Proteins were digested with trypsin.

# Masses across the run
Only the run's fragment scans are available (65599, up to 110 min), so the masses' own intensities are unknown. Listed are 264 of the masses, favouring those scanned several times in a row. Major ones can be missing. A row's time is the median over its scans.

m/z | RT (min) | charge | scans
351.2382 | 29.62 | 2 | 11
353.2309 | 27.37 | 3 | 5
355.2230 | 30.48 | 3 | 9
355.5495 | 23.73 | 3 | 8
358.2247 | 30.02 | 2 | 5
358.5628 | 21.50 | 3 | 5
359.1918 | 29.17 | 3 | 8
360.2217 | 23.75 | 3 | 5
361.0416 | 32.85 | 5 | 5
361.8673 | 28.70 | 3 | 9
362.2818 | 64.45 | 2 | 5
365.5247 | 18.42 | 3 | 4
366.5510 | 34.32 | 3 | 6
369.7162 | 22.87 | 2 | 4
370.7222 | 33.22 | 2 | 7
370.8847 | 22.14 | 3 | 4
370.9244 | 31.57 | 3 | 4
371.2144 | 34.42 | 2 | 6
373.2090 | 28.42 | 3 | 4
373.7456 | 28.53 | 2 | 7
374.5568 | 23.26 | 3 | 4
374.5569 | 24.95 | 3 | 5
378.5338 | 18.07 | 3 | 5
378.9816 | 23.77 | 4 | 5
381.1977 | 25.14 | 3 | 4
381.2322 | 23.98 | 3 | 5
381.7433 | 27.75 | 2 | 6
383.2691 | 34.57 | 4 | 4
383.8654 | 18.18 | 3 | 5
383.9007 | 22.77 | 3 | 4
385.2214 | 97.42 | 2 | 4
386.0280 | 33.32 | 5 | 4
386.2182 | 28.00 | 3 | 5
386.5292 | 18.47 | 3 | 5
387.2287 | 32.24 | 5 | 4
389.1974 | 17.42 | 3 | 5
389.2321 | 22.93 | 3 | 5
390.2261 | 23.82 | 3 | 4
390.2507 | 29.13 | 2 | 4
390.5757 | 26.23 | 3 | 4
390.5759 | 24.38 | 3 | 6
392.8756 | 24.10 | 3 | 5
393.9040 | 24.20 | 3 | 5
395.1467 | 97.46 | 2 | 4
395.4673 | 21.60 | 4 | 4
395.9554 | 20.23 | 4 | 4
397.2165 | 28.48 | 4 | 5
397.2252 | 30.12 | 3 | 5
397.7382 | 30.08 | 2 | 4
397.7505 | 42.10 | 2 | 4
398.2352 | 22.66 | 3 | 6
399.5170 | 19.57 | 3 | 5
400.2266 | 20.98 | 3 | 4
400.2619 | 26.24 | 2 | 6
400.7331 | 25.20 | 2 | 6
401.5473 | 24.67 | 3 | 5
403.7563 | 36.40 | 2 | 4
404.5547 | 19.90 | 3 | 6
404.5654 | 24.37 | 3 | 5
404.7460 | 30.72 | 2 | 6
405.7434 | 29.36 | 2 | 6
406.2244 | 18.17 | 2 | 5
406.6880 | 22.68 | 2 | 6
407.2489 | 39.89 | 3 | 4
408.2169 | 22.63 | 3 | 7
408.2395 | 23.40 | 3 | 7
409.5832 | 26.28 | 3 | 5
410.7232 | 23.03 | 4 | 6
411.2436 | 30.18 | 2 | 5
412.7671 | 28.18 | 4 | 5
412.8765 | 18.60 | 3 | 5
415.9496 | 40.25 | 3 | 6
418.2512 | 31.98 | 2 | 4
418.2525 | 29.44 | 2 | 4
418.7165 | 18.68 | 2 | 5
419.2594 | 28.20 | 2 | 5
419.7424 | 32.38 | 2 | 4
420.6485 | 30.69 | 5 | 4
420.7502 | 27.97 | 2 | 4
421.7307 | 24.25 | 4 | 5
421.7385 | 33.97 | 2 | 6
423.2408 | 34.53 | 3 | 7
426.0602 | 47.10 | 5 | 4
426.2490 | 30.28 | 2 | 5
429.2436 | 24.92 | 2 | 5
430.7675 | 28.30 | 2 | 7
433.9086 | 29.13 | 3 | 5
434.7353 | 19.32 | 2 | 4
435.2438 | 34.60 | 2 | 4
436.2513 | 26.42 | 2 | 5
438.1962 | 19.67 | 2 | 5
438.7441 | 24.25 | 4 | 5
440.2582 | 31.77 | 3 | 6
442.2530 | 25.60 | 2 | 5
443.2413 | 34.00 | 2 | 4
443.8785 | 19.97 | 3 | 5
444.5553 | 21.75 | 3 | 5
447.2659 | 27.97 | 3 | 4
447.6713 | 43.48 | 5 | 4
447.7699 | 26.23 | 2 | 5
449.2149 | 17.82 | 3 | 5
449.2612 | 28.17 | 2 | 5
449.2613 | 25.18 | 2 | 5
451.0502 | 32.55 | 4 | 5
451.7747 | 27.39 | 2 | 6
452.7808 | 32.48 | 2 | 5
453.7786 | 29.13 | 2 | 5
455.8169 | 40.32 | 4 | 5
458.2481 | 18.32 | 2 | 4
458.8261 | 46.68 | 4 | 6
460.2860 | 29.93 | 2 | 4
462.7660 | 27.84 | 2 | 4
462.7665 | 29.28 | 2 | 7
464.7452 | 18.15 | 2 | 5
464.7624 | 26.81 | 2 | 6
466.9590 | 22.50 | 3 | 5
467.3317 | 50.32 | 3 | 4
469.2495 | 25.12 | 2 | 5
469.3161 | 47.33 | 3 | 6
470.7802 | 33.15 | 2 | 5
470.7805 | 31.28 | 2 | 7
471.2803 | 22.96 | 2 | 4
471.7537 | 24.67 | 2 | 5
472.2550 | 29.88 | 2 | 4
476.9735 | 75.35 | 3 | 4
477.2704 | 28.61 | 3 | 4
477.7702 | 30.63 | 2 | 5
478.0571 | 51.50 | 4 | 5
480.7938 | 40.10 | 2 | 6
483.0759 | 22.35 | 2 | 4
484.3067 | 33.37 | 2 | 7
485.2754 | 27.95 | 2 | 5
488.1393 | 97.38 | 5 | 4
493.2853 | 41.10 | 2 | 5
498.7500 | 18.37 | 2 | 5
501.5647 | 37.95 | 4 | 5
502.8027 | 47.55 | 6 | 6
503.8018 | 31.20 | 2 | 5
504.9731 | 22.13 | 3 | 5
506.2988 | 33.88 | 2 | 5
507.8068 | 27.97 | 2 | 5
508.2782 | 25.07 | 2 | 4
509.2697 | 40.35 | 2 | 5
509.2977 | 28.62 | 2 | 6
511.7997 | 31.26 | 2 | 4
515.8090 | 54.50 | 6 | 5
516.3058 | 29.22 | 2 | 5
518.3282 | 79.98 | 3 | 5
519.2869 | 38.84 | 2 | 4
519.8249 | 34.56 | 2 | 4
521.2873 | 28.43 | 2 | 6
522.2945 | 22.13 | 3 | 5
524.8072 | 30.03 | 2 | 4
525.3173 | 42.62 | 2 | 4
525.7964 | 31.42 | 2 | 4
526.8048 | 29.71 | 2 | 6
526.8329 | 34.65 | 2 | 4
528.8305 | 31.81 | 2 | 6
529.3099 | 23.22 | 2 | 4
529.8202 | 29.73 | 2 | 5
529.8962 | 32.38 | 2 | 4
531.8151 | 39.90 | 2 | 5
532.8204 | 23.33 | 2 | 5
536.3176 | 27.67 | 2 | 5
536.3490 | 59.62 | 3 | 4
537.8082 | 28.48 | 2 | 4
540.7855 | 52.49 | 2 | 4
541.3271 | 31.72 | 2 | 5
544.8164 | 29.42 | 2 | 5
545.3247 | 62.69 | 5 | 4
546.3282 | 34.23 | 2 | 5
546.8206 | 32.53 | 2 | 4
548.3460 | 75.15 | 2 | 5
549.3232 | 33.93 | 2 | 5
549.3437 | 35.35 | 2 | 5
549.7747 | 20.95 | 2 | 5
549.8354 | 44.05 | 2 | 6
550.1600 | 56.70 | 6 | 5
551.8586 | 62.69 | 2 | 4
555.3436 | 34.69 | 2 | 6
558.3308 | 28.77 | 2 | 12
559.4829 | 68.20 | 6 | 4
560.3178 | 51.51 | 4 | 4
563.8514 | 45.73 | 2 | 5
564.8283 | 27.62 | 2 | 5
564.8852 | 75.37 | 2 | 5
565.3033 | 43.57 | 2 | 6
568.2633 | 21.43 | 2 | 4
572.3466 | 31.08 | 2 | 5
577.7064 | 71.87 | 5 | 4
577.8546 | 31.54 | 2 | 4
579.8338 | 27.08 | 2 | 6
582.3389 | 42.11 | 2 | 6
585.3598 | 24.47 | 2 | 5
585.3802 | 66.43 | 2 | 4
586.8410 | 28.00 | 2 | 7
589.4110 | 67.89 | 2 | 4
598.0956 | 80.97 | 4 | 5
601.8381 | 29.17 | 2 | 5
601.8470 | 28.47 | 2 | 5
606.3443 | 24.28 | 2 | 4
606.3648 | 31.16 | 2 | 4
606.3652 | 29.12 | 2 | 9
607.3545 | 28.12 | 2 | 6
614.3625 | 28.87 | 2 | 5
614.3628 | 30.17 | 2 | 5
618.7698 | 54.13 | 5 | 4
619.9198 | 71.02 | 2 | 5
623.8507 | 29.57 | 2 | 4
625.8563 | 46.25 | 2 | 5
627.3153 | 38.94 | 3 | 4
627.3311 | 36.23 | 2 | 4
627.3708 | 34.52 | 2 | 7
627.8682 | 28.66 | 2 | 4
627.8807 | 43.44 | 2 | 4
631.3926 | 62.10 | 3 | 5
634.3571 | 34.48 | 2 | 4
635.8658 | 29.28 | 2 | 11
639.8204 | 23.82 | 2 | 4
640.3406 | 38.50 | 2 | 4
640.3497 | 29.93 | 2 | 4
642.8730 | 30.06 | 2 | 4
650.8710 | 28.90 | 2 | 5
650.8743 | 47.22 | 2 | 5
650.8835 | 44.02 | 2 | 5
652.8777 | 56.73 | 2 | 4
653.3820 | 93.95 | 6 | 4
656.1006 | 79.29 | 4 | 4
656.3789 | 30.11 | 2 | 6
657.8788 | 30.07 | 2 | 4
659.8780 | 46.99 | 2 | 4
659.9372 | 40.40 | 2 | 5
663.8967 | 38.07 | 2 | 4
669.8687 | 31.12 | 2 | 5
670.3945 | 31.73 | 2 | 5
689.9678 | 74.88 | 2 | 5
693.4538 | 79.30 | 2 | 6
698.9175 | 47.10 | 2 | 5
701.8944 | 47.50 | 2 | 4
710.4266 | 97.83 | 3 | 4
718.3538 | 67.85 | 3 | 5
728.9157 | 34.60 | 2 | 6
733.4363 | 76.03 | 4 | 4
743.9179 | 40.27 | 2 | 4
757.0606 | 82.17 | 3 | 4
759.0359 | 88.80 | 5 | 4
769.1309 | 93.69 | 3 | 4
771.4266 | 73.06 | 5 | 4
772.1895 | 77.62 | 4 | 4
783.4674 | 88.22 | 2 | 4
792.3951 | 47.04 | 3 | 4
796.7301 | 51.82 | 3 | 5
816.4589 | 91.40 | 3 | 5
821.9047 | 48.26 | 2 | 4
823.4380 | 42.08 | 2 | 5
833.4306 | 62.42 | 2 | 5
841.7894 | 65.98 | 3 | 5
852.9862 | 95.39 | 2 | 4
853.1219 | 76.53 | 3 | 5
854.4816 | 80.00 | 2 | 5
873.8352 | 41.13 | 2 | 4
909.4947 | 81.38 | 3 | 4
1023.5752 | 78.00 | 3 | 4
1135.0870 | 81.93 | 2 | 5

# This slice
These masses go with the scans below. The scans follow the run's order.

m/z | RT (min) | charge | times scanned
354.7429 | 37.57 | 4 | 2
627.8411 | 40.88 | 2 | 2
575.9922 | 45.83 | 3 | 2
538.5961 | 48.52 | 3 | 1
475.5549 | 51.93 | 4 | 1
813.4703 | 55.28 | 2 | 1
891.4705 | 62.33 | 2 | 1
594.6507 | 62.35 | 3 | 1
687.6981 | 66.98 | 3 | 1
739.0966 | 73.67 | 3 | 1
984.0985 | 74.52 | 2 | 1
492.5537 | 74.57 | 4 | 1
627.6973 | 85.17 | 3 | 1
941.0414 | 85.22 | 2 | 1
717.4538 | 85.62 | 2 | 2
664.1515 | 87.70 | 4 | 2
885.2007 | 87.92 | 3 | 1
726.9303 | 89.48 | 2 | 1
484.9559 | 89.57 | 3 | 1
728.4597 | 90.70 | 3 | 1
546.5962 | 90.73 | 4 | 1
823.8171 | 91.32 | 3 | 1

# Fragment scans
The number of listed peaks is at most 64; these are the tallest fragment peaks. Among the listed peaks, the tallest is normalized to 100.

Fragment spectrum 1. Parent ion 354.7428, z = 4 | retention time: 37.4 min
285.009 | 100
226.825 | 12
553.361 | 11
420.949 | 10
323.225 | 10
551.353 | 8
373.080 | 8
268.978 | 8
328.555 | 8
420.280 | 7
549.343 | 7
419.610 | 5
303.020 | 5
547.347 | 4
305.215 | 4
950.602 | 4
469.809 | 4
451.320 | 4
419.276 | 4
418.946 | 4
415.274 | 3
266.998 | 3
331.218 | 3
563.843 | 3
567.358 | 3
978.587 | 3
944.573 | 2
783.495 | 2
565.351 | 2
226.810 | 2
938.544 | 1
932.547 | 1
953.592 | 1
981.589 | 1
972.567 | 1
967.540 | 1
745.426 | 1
Possible peptides: no confident match

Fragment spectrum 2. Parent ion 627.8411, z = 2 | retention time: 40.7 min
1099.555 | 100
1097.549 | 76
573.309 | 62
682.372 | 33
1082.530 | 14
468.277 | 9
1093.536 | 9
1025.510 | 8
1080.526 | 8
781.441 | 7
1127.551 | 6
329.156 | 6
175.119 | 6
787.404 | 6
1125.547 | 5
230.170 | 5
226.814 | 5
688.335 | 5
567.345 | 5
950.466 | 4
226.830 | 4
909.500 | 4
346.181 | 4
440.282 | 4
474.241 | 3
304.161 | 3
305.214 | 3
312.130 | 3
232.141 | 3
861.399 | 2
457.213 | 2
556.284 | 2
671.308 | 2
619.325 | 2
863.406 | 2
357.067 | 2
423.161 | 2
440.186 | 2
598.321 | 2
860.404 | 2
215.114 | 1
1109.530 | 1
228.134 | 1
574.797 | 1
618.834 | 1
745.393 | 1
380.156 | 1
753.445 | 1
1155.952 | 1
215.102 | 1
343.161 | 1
Possible peptides:
  (tmtpro)-YVDVQNGR (99%)
Interpreted peaks:
175.119	y1+
215.114	y2-NH3+
232.141	y2+
305.214	cleaved tag
329.156	y3-NH3+
343.161	DVQ internal
346.181	y3+
440.282	a1+
457.213	y4-NH3+
468.277	b1+
474.241	y4+
556.284	y5-NH3+
567.345	b2+
573.309	y5+
618.834	precursor-H2O++
619.325	precursor-NH3++
671.308	y6-NH3+
682.372	b3+
688.335	y6+
753.445	a4+
781.441	b4+
787.404	y7+
909.500	b5+

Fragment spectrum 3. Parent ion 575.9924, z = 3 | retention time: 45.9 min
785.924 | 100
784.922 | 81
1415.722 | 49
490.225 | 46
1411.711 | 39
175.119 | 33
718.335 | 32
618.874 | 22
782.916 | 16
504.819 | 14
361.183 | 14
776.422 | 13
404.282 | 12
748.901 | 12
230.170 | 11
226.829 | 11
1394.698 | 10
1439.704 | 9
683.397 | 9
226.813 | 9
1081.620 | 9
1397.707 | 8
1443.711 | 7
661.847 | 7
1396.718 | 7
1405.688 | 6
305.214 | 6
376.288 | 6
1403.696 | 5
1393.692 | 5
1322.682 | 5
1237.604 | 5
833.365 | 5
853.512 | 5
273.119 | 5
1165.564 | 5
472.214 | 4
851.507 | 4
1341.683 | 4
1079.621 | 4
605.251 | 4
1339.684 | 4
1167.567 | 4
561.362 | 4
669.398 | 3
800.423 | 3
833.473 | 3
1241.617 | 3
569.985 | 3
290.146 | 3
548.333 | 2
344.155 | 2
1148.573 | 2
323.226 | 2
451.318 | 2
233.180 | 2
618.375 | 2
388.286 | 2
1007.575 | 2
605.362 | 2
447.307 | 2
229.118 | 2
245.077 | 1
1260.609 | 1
Possible peptides:
  (tmtpro)-VGK(tmtpro)DLDEADR (99%)
Interpreted peaks:
175.119	y1+
273.119	y2-NH3+
290.146	y2+
305.214	cleaved tag
344.155	y3-NH3+
361.183	y3+
376.288	a1+
404.282	b1+
447.307	b3++
472.214	y4-H2O+
490.225	y4+
504.819	b4++
561.362	b5++
569.985	precursor-H2O+++
605.251	y5+
618.874	b6++
661.847	y9++
683.397	b7++
718.335	y6+
776.422	b9++
833.365	y7+
1322.682	y9+

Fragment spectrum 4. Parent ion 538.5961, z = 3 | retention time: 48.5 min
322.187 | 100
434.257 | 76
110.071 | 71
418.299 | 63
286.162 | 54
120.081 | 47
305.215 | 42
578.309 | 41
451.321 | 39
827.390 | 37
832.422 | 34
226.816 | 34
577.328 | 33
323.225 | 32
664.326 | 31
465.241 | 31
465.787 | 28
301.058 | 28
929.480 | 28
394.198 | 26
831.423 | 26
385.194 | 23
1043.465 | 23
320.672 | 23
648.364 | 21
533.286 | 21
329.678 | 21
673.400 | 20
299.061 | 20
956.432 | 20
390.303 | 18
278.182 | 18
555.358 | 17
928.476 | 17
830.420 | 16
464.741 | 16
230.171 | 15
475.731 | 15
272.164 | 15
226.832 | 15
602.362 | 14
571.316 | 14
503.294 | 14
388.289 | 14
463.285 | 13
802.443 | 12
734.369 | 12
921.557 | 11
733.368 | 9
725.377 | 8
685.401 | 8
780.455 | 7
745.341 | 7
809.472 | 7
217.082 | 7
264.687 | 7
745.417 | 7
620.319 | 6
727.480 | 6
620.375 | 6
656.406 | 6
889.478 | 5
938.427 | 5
Possible peptides:
  (tmtpro)-EHSEYMMNIR (99%)
Interpreted peaks:
110.071	imm H
286.162	b2++
305.215	cleaved tag
320.672	b3-H2O++
329.678	b3++
385.194	b4-H2O++
394.198	b4++
434.257	b1+
475.731	b5++
533.286	y4+
571.316	b2+
664.326	y5+
827.390	y6+
938.427	y7-H2O+
956.432	y7+
1043.465	y8+

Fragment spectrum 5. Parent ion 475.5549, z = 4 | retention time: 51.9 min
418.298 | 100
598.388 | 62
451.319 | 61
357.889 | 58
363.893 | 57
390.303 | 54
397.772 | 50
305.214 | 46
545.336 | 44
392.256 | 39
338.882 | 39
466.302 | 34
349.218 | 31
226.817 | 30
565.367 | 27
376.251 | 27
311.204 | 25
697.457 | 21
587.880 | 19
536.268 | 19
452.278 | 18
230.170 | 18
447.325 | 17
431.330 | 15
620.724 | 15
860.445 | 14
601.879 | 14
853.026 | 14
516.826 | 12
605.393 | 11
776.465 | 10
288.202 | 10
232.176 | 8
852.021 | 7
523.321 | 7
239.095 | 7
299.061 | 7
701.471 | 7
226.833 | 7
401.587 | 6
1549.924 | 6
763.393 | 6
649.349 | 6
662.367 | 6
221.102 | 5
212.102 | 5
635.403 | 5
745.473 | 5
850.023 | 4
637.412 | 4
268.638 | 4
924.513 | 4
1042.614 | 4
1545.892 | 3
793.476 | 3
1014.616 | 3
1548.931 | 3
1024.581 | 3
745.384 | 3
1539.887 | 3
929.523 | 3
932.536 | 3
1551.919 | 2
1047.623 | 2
Possible peptides:
  (tmtpro)-GK(tmtpro)HTGIVFK(tmtpro) (95%)
Interpreted peaks:
305.214	cleaved tag
311.204	b3+++
363.893	b5+++
397.772	b2++
401.587	b6+++
451.319	y1+
466.302	b3++
516.826	b4++
545.336	b5++
598.388	y2+
601.879	b6++
697.457	y3+

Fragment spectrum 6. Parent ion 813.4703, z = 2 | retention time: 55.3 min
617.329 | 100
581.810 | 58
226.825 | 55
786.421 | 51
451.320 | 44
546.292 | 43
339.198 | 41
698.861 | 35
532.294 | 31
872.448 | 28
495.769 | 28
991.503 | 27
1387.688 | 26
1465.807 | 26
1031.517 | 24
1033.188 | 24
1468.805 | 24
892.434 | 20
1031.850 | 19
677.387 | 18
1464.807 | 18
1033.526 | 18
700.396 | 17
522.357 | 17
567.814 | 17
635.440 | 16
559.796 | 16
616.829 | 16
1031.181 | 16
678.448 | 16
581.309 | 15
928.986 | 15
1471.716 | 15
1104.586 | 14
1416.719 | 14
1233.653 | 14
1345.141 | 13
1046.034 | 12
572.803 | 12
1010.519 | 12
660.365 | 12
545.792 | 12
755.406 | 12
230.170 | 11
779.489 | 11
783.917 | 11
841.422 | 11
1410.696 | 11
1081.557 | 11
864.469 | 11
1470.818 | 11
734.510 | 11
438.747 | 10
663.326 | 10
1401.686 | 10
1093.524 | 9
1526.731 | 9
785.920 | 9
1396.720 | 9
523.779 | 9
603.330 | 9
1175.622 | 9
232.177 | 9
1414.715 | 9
Possible peptides:
  (tmtpro)-NDEASAVLAK(tmtpro) (90%)
Interpreted peaks:
451.320	y1+
522.357	y2+
635.440	y3+
663.326	b3+
734.510	y4+
892.434	b6+
991.503	b7+
1104.586	b8+
1175.622	b9+

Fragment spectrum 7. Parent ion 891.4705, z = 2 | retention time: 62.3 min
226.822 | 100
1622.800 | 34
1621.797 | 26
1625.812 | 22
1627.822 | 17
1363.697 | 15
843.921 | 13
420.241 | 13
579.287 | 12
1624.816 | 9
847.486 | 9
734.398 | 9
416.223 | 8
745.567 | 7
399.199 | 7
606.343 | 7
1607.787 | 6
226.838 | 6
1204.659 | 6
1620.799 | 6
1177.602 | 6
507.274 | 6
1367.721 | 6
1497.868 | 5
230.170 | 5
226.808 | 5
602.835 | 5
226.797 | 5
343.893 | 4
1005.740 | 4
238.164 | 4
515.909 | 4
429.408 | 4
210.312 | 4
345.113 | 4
Possible peptides:
  (tmtpro)-DSVQILNEYPGSR (99%)
Interpreted peaks:
399.199	y4-NH3+
416.223	y4+
420.241	b1+
507.274	b2+
579.287	y5+
606.343	b3+
734.398	b4+
847.486	b5+

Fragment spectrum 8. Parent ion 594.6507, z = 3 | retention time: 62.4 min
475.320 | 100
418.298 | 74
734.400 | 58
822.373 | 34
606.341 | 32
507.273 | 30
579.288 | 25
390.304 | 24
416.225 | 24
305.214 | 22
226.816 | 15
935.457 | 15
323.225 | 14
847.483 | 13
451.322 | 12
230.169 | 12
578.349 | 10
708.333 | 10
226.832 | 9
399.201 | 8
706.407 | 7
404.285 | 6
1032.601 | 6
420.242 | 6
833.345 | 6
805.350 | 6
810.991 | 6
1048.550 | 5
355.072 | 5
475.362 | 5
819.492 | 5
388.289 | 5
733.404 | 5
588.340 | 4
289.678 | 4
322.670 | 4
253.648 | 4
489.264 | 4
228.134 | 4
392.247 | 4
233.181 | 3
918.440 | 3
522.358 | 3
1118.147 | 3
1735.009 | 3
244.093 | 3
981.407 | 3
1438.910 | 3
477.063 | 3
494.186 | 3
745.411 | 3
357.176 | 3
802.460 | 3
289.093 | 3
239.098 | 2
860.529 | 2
The same neutral mass as scan 7, at another charge and at about the same time. The peaks in common include scan 7's b1+, b2+, b3+, b4+, b5+, y4+ and y5+.
Possible peptides:
  (tmtpro)-DSVQILNEYPGSR (99%)
Interpreted peaks:
228.134	VQ internal
244.093	NE internal
305.214	cleaved tag
357.176	LNE internal
392.247	a1+
399.201	y4-NH3+
416.225	y4+
420.242	b1+
489.264	b2-H2O+
507.273	b2+
578.349	a3+
579.288	y5+
606.341	b3+
706.407	a4+
708.333	y6+
734.400	b4+
805.350	y7-NH3+
819.492	a5+
822.373	y7+
847.483	b5+
935.457	y8+
1048.550	y9+

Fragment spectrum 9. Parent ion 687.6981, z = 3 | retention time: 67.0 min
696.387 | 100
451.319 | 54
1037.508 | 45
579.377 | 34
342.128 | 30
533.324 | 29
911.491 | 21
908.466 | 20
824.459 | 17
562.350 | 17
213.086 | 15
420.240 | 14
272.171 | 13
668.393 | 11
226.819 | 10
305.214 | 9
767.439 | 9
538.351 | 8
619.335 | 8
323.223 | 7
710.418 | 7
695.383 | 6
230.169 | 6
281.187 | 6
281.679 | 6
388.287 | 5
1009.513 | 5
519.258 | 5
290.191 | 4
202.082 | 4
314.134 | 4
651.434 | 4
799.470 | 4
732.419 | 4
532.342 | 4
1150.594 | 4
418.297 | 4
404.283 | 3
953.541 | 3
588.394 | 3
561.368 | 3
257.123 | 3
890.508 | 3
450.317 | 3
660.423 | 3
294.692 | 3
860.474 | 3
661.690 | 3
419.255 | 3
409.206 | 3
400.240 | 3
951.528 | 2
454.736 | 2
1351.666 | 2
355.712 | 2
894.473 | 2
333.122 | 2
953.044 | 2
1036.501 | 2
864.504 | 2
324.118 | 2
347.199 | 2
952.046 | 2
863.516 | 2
Possible peptides:
  (tmtpro)-DLYPDEISGGMQK(tmtpro) (99%)
Interpreted peaks:
202.082	SGG internal
213.086	PD internal
281.679	y2-NH3++
290.191	y2++
305.214	cleaved tag
324.118	PDE-H2O internal
333.122	SGGM internal
342.128	PDE internal
347.199	y3-NH3++
355.712	y3++
420.240	b1+
451.319	y1+
533.324	b2+
561.368	y2-H2O+
562.350	y2-NH3+
579.377	y2+
668.393	a3+
696.387	b3+
710.418	y3+
767.439	y4+
824.459	y5+
894.473	y6-NH3+
908.466	b5+
911.491	y6+
1009.513	a6+
1037.508	b6+
1150.594	b7+
1351.666	b10+

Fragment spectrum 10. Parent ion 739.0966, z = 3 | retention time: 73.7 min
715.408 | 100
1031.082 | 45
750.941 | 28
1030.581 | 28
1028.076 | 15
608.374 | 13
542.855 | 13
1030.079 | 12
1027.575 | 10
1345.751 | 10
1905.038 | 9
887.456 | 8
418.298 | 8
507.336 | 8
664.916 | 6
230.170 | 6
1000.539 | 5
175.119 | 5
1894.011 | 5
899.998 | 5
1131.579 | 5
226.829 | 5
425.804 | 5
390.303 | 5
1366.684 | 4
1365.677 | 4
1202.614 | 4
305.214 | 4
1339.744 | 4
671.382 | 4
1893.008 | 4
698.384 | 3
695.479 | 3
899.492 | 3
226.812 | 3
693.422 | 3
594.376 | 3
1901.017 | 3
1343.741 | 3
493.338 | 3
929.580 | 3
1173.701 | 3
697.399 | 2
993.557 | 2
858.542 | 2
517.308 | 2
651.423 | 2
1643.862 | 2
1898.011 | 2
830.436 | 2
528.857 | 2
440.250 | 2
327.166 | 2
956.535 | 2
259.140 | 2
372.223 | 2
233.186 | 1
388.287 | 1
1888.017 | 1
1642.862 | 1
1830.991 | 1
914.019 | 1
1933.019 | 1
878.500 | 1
Possible peptides:
  (tmtpro)-IK(tmtpro)YAMIGDPTGALTR (99%)
Interpreted peaks:
175.119	y1+
259.140	y2-NH3+
305.214	cleaved tag
327.166	PTGA internal
372.223	y3-NH3+
390.303	a1+
418.298	b1+
425.804	b2++
440.250	PTGAL internal
507.336	b3++
517.308	y5+
542.855	b4++
608.374	b5++
664.916	b6++
693.422	b7++
697.399	y7-H2O+
698.384	y7-NH3+
715.408	y7+
750.941	b8++
830.436	y8+
878.500	b11++
887.456	y9+
899.492	y14++
899.998	y14++ 13C
914.019	b12++
1000.539	y10+
1131.579	y11+
1202.614	y12+
1365.677	y13+
1366.684	y13+ 13C

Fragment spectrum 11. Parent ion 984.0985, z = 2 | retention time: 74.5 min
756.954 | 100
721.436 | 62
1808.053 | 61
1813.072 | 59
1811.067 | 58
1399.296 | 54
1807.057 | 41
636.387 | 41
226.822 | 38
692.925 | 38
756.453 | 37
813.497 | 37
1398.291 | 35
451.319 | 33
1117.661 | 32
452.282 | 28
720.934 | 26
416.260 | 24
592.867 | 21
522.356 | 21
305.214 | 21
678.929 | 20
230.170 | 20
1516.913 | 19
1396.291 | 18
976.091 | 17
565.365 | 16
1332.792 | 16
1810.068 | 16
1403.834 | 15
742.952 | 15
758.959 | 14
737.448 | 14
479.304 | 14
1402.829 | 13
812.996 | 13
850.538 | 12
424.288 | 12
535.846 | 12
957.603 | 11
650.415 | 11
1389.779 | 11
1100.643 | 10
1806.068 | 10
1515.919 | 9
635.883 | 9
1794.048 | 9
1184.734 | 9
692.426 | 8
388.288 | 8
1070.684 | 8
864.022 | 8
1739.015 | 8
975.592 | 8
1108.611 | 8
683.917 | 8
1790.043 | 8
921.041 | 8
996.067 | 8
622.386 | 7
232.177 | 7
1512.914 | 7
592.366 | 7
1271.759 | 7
Possible peptides:
  (tmtpro)-FLATLPGK(tmtpro)DQLR (90%)
Interpreted peaks:
305.214	cleaved tag
416.260	y3+
424.288	a1+
452.282	b1+
565.365	b2+
737.448	b4+
850.538	b5+
975.592	precursor-NH3++
976.091	precursor-NH3++ 13C
1100.643	y7-NH3+
1117.661	y7+
1402.829	y10+
1403.834	y10+ 13C
1515.919	y11+

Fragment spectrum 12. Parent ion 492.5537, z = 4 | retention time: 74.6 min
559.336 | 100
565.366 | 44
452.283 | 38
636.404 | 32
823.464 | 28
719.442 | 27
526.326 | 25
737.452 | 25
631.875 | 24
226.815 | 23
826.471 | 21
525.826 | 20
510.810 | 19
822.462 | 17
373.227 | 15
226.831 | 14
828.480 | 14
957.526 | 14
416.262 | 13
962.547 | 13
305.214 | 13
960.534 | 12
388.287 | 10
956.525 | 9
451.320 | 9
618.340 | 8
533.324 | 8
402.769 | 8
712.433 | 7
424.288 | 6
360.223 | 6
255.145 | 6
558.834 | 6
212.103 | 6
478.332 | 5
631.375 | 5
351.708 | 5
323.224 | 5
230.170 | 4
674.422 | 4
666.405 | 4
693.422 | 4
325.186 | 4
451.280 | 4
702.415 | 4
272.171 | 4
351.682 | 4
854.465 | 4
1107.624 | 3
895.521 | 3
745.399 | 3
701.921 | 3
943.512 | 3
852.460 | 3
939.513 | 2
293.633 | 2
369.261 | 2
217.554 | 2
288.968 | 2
Same neutral mass as scan 11, at another charge and at about the same time. Recurring here: scan 11's b1+, b2+, b4+ and y3+.
Possible peptides:
  (tmtpro)-FLATLPGK(tmtpro)DQLR (99%)
Interpreted peaks:
305.214	cleaved tag
373.227	y7+++
416.262	y3+
424.288	a1+
452.283	b1+
510.810	y6++
559.336	y7++
565.366	b2+
636.404	b3+
666.405	y9++
701.921	y10++
702.415	PGK(tmtpro)D internal
719.442	b4-H2O+
737.452	b4+

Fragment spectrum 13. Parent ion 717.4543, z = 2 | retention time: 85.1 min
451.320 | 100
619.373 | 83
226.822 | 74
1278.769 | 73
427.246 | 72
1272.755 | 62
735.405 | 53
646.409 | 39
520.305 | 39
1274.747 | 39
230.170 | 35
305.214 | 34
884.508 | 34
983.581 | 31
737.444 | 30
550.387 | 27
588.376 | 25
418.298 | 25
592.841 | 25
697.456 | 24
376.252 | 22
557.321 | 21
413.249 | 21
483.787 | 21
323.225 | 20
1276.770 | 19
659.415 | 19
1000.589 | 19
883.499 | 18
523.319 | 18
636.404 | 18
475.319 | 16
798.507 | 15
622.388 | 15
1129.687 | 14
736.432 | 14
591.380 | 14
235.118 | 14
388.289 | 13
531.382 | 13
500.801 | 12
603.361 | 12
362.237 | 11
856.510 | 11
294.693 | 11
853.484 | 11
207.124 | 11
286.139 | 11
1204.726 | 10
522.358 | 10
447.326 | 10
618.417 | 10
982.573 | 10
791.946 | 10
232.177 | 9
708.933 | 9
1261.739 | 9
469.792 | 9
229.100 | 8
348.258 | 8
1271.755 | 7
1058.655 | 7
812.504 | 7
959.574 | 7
Possible peptides:
  (tmtpro)-AFLTFVK(tmtpro) (99%)
Interpreted peaks:
305.214	cleaved tag
348.258	a1+
376.252	b1+
451.320	y1+
523.319	b2+
550.387	y2+
636.404	b3+
697.456	y3+
708.933	precursor-NH3++
737.444	b4+
798.507	y4+
884.508	b5+
983.581	b6+
1058.655	y6+
Apparently also in the isolation window: (tmtpro)-TNVPHIFAIGDIVGQPMLAHK(tmtpro) [z=4] - b2+ 520.305, y2+ 588.376, b3+ 619.373, y3+ 659.415, b5+ 853.484, y6+ 1000.589

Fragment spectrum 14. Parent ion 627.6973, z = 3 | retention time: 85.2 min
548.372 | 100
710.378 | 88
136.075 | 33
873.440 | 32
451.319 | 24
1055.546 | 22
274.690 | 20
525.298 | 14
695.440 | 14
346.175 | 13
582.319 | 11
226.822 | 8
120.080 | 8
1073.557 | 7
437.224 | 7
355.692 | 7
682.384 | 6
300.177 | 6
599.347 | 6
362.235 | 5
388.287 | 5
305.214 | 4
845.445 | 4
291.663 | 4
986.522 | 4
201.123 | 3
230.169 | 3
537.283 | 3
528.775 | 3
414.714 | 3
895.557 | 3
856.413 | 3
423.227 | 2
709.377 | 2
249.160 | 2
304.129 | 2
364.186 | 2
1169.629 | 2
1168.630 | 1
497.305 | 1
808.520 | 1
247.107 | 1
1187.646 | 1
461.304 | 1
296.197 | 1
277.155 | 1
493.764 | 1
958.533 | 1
Possible peptides:
  (tmtpro)-GYGQYLSLFPK(tmtpro) (99%)
Interpreted peaks:
120.080	imm F
136.075	imm Y
201.123	LS internal
249.160	YL-CO internal
274.690	y2++
277.155	YL internal
305.214	cleaved tag
346.175	YLS-H2O internal
362.235	b1+
364.186	YLS internal
451.319	y1+
497.305	a2+
525.298	b2+
548.372	y2+
582.319	b3+
682.384	a4+
695.440	y3+
710.378	b4+
808.520	y4+
845.445	a5+
856.413	b5-NH3+
873.440	b5+
895.557	y5+
958.533	a6+
986.522	b6+
1055.546	b7-H2O+
1073.557	b7+
1168.630	b8-H2O+
1169.629	b8-H2O+ 13C

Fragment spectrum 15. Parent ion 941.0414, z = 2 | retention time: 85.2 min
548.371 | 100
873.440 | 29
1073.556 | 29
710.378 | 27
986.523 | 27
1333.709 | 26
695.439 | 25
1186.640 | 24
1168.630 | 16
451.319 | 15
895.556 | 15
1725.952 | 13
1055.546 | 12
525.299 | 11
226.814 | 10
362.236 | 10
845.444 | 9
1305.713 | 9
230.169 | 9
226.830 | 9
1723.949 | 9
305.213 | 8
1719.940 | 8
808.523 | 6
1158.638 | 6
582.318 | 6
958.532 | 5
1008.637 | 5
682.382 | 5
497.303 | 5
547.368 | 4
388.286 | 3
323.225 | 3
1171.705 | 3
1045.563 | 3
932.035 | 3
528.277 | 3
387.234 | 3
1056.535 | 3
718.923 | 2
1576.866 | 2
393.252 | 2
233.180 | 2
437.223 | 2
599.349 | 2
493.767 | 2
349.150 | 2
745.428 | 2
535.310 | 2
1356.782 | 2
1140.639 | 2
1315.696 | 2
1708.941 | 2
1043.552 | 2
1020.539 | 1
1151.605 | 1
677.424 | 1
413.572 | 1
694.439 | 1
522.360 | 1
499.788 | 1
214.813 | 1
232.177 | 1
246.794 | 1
Same neutral mass as scan 14, in a different charge state and at about the same time. Recurring here: that scan's b5+, b6+, b7+, y1+, y2+, y3+, y4+ and y5+.
Possible peptides:
  (tmtpro)-GYGQYLSLFPK(tmtpro) (99%)
Interpreted peaks:
305.213	cleaved tag
349.150	YGQ internal
362.236	b1+
451.319	y1+
497.303	a2+
525.299	b2+
548.371	y2+
582.318	b3+
677.424	y3-H2O+
682.382	a4+
695.439	y3+
710.378	b4+
808.523	y4+
845.444	a5+
873.440	b5+
895.556	y5+
932.035	precursor-H2O++
958.532	a6+
986.523	b6+
1008.637	y6+
1045.563	a7+
1055.546	b7-H2O+
1056.535	b7-NH3+
1073.556	b7+
1158.638	a8+
1168.630	b8-H2O+
1171.705	y7+
1186.640	b8+
1305.713	a9+
1315.696	b9-H2O+
1333.709	b9+
1356.782	y9+

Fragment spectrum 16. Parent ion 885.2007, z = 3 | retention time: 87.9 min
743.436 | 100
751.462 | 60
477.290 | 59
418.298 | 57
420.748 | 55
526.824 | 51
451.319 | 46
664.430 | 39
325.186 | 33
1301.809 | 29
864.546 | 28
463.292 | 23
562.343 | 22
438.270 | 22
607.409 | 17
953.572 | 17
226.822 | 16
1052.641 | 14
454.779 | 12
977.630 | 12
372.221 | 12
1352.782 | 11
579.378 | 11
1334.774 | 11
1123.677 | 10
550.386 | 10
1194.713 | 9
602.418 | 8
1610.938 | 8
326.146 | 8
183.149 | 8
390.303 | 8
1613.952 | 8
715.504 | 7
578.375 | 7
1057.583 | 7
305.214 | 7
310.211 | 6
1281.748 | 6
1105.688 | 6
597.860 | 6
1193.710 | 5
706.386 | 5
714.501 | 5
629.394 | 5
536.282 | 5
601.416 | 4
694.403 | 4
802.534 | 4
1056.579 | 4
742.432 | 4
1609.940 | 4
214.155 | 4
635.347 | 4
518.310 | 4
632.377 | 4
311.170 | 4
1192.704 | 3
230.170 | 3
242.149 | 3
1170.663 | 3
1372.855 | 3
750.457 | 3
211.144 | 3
Possible peptides:
  (tmtpro)-IPGGNPIVAASAPVQLISGGVK(tmtpro) (99%)
Interpreted peaks:
183.149	PI-CO internal
211.144	PI internal
214.155	QL-CO internal
242.149	QL internal
305.214	cleaved tag
310.211	PIV internal
325.186	NPI internal
326.146	PGGN internal
390.303	a1+
418.298	b1+
438.270	PVQL internal
451.319	y1+
536.282	PGGNPI internal
550.386	y2+
607.409	y3+
629.394	b4+
664.430	y4+
743.436	b5+
751.462	y5+
864.546	y6+
953.572	b7+
977.630	y7+
1052.641	b8+
1105.688	y8+
1123.677	b9+
1194.713	b10+
1281.748	b11+
1301.809	y10+
1334.774	b12-H2O+
1352.782	b12+
1372.855	y11+

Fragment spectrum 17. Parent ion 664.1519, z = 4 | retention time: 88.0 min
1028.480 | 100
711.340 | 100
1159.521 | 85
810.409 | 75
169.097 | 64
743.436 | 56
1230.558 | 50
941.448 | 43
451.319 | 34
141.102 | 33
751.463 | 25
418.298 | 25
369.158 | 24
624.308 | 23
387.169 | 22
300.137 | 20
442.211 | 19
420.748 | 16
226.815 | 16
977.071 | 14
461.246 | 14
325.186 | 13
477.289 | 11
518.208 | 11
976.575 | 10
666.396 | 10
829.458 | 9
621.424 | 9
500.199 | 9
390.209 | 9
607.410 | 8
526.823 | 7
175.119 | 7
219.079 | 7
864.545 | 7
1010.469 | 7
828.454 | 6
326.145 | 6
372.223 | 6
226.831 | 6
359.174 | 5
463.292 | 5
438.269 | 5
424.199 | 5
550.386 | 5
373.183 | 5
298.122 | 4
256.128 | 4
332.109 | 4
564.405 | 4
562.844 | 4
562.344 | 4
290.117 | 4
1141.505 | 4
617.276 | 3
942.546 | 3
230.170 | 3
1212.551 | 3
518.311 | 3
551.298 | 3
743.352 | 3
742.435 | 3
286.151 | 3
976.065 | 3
The same neutral mass as scan 16, at another charge and at about the same time. The peaks in common include scan 16's b1+, b5+, y1+, y2+, y3+, y5+ and y6+.
Possible peptides:
  (tmtpro)-IPGGNPIVAASAPVQLISGGVK(tmtpro) (90%)
Interpreted peaks:
418.298	b1+
451.319	y1+
550.386	y2+
607.410	y3+
743.436	b5+
751.463	y5+
864.545	y6+

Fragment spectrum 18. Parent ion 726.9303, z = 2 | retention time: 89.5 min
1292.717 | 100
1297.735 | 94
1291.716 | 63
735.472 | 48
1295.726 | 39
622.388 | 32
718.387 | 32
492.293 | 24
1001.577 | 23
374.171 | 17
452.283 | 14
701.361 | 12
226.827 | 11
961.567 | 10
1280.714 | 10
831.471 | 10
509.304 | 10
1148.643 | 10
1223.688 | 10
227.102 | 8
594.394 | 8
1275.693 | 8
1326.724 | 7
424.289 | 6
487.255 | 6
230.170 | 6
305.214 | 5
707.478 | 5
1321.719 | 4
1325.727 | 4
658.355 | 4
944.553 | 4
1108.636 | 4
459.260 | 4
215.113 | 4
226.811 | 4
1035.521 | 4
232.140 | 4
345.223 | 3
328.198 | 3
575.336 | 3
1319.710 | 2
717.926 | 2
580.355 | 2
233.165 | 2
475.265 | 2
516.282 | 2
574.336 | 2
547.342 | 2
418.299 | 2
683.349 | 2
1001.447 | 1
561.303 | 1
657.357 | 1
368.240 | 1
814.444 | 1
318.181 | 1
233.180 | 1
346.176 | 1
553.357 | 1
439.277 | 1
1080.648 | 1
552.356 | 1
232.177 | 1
Possible peptides:
  (tmtpro)-FGLIPEFIGR (99%)
Interpreted peaks:
215.113	y2-NH3+
232.140	y2+
305.214	cleaved tag
318.181	FIG internal
328.198	y3-NH3+
345.223	y3+
374.171	PEF internal
424.289	a1+
452.283	b1+
475.265	y4-NH3+
487.255	IPEF internal
492.293	y4+
509.304	b2+
594.394	a3+
622.388	b3+
701.361	y6-NH3+
707.478	a4+
717.926	precursor-H2O++
718.387	y6+
735.472	b4+
814.444	y7-NH3+
831.471	y7+
944.553	y8+
961.567	b6+
1001.577	y9+
1080.648	a7+
1108.636	b7+

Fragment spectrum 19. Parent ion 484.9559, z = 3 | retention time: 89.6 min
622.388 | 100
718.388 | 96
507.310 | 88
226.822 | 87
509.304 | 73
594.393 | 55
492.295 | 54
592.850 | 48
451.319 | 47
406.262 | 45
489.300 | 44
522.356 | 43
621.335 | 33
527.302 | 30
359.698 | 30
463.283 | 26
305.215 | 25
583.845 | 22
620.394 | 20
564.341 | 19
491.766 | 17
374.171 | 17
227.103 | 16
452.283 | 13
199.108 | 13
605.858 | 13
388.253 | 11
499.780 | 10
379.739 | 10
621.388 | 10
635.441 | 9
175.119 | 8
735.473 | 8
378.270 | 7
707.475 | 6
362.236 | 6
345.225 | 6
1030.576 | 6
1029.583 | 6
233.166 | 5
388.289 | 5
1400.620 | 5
The same neutral mass as scan 18, at another charge and at about the same time. The peaks in common include scan 18's b1+, b2+, b3+, b4+, y3+, y4+ and y6+.
Possible peptides:
  (tmtpro)-FGLIPEFIGR (99%)
Interpreted peaks:
175.119	y1+
305.215	cleaved tag
345.225	y3+
359.698	y6++
374.171	PEF internal
452.283	b1+
492.295	y4+
509.304	b2+
594.393	a3+
621.335	y5+
622.388	b3+
707.475	a4+
718.388	y6+
735.473	b4+

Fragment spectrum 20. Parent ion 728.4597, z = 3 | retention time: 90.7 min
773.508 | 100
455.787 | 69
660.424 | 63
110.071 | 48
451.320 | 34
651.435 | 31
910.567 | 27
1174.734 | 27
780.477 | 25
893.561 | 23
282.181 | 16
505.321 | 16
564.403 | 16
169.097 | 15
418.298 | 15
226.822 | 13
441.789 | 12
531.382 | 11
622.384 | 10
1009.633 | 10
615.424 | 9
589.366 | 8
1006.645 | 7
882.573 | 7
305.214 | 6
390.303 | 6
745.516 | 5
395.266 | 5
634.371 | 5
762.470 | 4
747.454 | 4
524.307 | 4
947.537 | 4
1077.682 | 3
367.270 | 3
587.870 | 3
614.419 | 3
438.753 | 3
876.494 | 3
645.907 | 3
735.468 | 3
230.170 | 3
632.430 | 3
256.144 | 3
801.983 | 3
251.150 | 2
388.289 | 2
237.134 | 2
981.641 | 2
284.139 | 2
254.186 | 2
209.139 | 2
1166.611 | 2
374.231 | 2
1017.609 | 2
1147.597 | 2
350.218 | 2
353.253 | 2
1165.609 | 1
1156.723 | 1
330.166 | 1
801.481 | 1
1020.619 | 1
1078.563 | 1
Possible peptides:
  (tmtpro)-IIEIHVPAILESLK(tmtpro) (99%)
Interpreted peaks:
110.071	imm H
169.097	PA internal
209.139	HV-CO internal
237.134	HV internal
251.150	IH internal
282.181	PAI internal
305.214	cleaved tag
330.166	LES internal
350.218	IHV internal
390.303	a1+
395.266	PAIL internal
418.298	b1+
451.320	y1+
455.787	b5++
505.321	b6++
524.307	PAILE internal
531.382	b2+
564.403	y2+
587.870	y8++
589.366	b8++
632.430	a3+
645.907	b9++
651.435	y3+
660.424	b3+
745.516	a4+
762.470	y11++
773.508	b4+
780.477	y4+
801.481	b12-H2O++
801.983	b12-H2O++ 13C
882.573	a5+
893.561	y5+
910.567	b5+
981.641	a6+
1006.645	y6+
1009.633	b6+
1077.682	y7+
1156.723	y8-H2O+
1174.734	y8+
Apparently also in the isolation window: (tmtpro)-SELLEAMSPWLGGGK(tmtpro) [z=3] - y4+ 622.384, b3+ 634.371, y5+ 735.468, b4+ 747.454, b5+ 876.494, b6+ 947.537, b8+ 1165.609

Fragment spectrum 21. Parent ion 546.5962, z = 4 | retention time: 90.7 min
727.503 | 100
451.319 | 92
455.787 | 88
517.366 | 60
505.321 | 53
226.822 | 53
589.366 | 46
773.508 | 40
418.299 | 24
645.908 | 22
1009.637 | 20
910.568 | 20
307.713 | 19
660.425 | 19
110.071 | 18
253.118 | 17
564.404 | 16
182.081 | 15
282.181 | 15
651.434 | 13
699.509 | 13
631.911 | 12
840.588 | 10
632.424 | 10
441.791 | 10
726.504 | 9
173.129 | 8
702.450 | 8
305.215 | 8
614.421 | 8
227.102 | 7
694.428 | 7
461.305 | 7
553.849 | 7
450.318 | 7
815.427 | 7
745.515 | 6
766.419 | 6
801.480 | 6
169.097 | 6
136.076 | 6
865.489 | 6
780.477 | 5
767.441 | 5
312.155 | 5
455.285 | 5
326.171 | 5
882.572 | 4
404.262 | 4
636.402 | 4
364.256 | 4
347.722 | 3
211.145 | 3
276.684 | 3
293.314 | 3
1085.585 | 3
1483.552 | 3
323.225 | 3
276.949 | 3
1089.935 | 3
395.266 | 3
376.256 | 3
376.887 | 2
Same neutral mass as scan 20, at another charge and at about the same time. Shared peaks include that scan's b6+, b6++, b8++, b9++, y1+, y2+, y3+ and y4+.
Possible peptides:
  (tmtpro)-IIEIHVPAILESLK(tmtpro) (99%)
Interpreted peaks:
110.071	imm H
169.097	PA internal
282.181	PAI internal
305.215	cleaved tag
395.266	PAIL internal
418.299	b1+
451.319	y1+
455.787	b5++
505.321	b6++
553.849	b7++
564.404	y2+
589.366	b8++
632.424	a3+
645.908	b9++
651.434	y3+
660.425	b3+
702.450	b10++
745.515	a4+
773.508	b4+
780.477	y4+
801.480	b12-H2O++
882.572	a5+
910.568	b5+
1009.637	b6+

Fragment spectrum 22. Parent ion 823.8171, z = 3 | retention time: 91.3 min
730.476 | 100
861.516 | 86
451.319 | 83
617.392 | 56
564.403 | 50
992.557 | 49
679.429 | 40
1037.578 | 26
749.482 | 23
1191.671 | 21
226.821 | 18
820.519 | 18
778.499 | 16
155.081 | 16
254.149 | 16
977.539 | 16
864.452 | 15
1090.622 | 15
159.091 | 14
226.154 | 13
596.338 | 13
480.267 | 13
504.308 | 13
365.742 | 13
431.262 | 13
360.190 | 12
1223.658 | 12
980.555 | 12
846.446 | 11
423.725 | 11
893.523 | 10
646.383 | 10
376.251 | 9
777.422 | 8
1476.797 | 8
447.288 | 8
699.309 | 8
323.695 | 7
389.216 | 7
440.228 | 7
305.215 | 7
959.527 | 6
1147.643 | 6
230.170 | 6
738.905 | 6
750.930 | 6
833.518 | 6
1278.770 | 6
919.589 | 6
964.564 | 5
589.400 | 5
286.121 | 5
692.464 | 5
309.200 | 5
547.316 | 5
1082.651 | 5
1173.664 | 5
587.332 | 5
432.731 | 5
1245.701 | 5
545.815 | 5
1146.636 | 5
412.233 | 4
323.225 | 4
Possible peptides:
  (tmtpro)-QNVMSLLTPVYVAGQLK(tmtpro) (99%)
Interpreted peaks:
305.215	cleaved tag
360.190	PVY internal
451.319	y1+
547.316	b2+
564.403	y2+
646.383	b3+
692.464	y3+
749.482	y4+
777.422	b4+
820.519	y5+
846.446	b5-H2O+
864.452	b5+
919.589	y6+
959.527	b6-H2O+
977.539	b6+
1082.651	y7+
1090.622	b7+
1173.664	b8-H2O+
1191.671	b8+
1278.770	y9+
Apparently also in the isolation window: (tmtpro)-AAGLLMMPGVWGSDVDIK(tmtpro) [z=3] - b2+ 447.288, b3+ 504.308, b4+ 617.392, y3+ 679.429, b5+ 730.476, y4+ 778.499, b6+ 861.516, y5+ 893.523, y6+ 980.555, b7+ 992.557, y7+ 1037.578, b9+ 1146.636, y8+ 1223.658, b10+ 1245.701, y11+ 1476.797

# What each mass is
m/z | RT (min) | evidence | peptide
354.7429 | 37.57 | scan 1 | unknown
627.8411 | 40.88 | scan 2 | (tmtpro)-YVDVQNGR
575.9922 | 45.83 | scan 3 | (tmtpro)-VGK(tmtpro)DLDEADR
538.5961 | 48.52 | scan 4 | (tmtpro)-EHSEYMMNIR
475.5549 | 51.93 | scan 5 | (tmtpro)-GK(tmtpro)HTGIVFK(tmtpro)
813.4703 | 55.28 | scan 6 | (tmtpro)-NDEASAVLAK(tmtpro)
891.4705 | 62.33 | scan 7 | (tmtpro)-DSVQILNEYPGSR
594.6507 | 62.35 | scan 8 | (tmtpro)-DSVQILNEYPGSR
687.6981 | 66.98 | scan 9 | (tmtpro)-DLYPDEISGGMQK(tmtpro)
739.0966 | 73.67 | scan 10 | (tmtpro)-IK(tmtpro)YAMIGDPTGALTR
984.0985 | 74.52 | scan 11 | (tmtpro)-FLATLPGK(tmtpro)DQLR
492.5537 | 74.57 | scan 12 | (tmtpro)-FLATLPGK(tmtpro)DQLR
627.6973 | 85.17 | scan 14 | (tmtpro)-GYGQYLSLFPK(tmtpro)
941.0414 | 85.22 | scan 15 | (tmtpro)-GYGQYLSLFPK(tmtpro)
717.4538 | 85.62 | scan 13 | (tmtpro)-AFLTFVK(tmtpro)
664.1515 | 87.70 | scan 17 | (tmtpro)-IPGGNPIVAASAPVQLISGGVK(tmtpro)
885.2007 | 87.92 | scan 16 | (tmtpro)-IPGGNPIVAASAPVQLISGGVK(tmtpro)
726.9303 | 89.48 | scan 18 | (tmtpro)-FGLIPEFIGR
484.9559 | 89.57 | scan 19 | (tmtpro)-FGLIPEFIGR
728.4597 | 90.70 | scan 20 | (tmtpro)-IIEIHVPAILESLK(tmtpro)
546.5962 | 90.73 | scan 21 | (tmtpro)-IIEIHVPAILESLK(tmtpro)
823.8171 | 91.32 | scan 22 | (tmtpro)-QNVMSLLTPVYVAGQLK(tmtpro)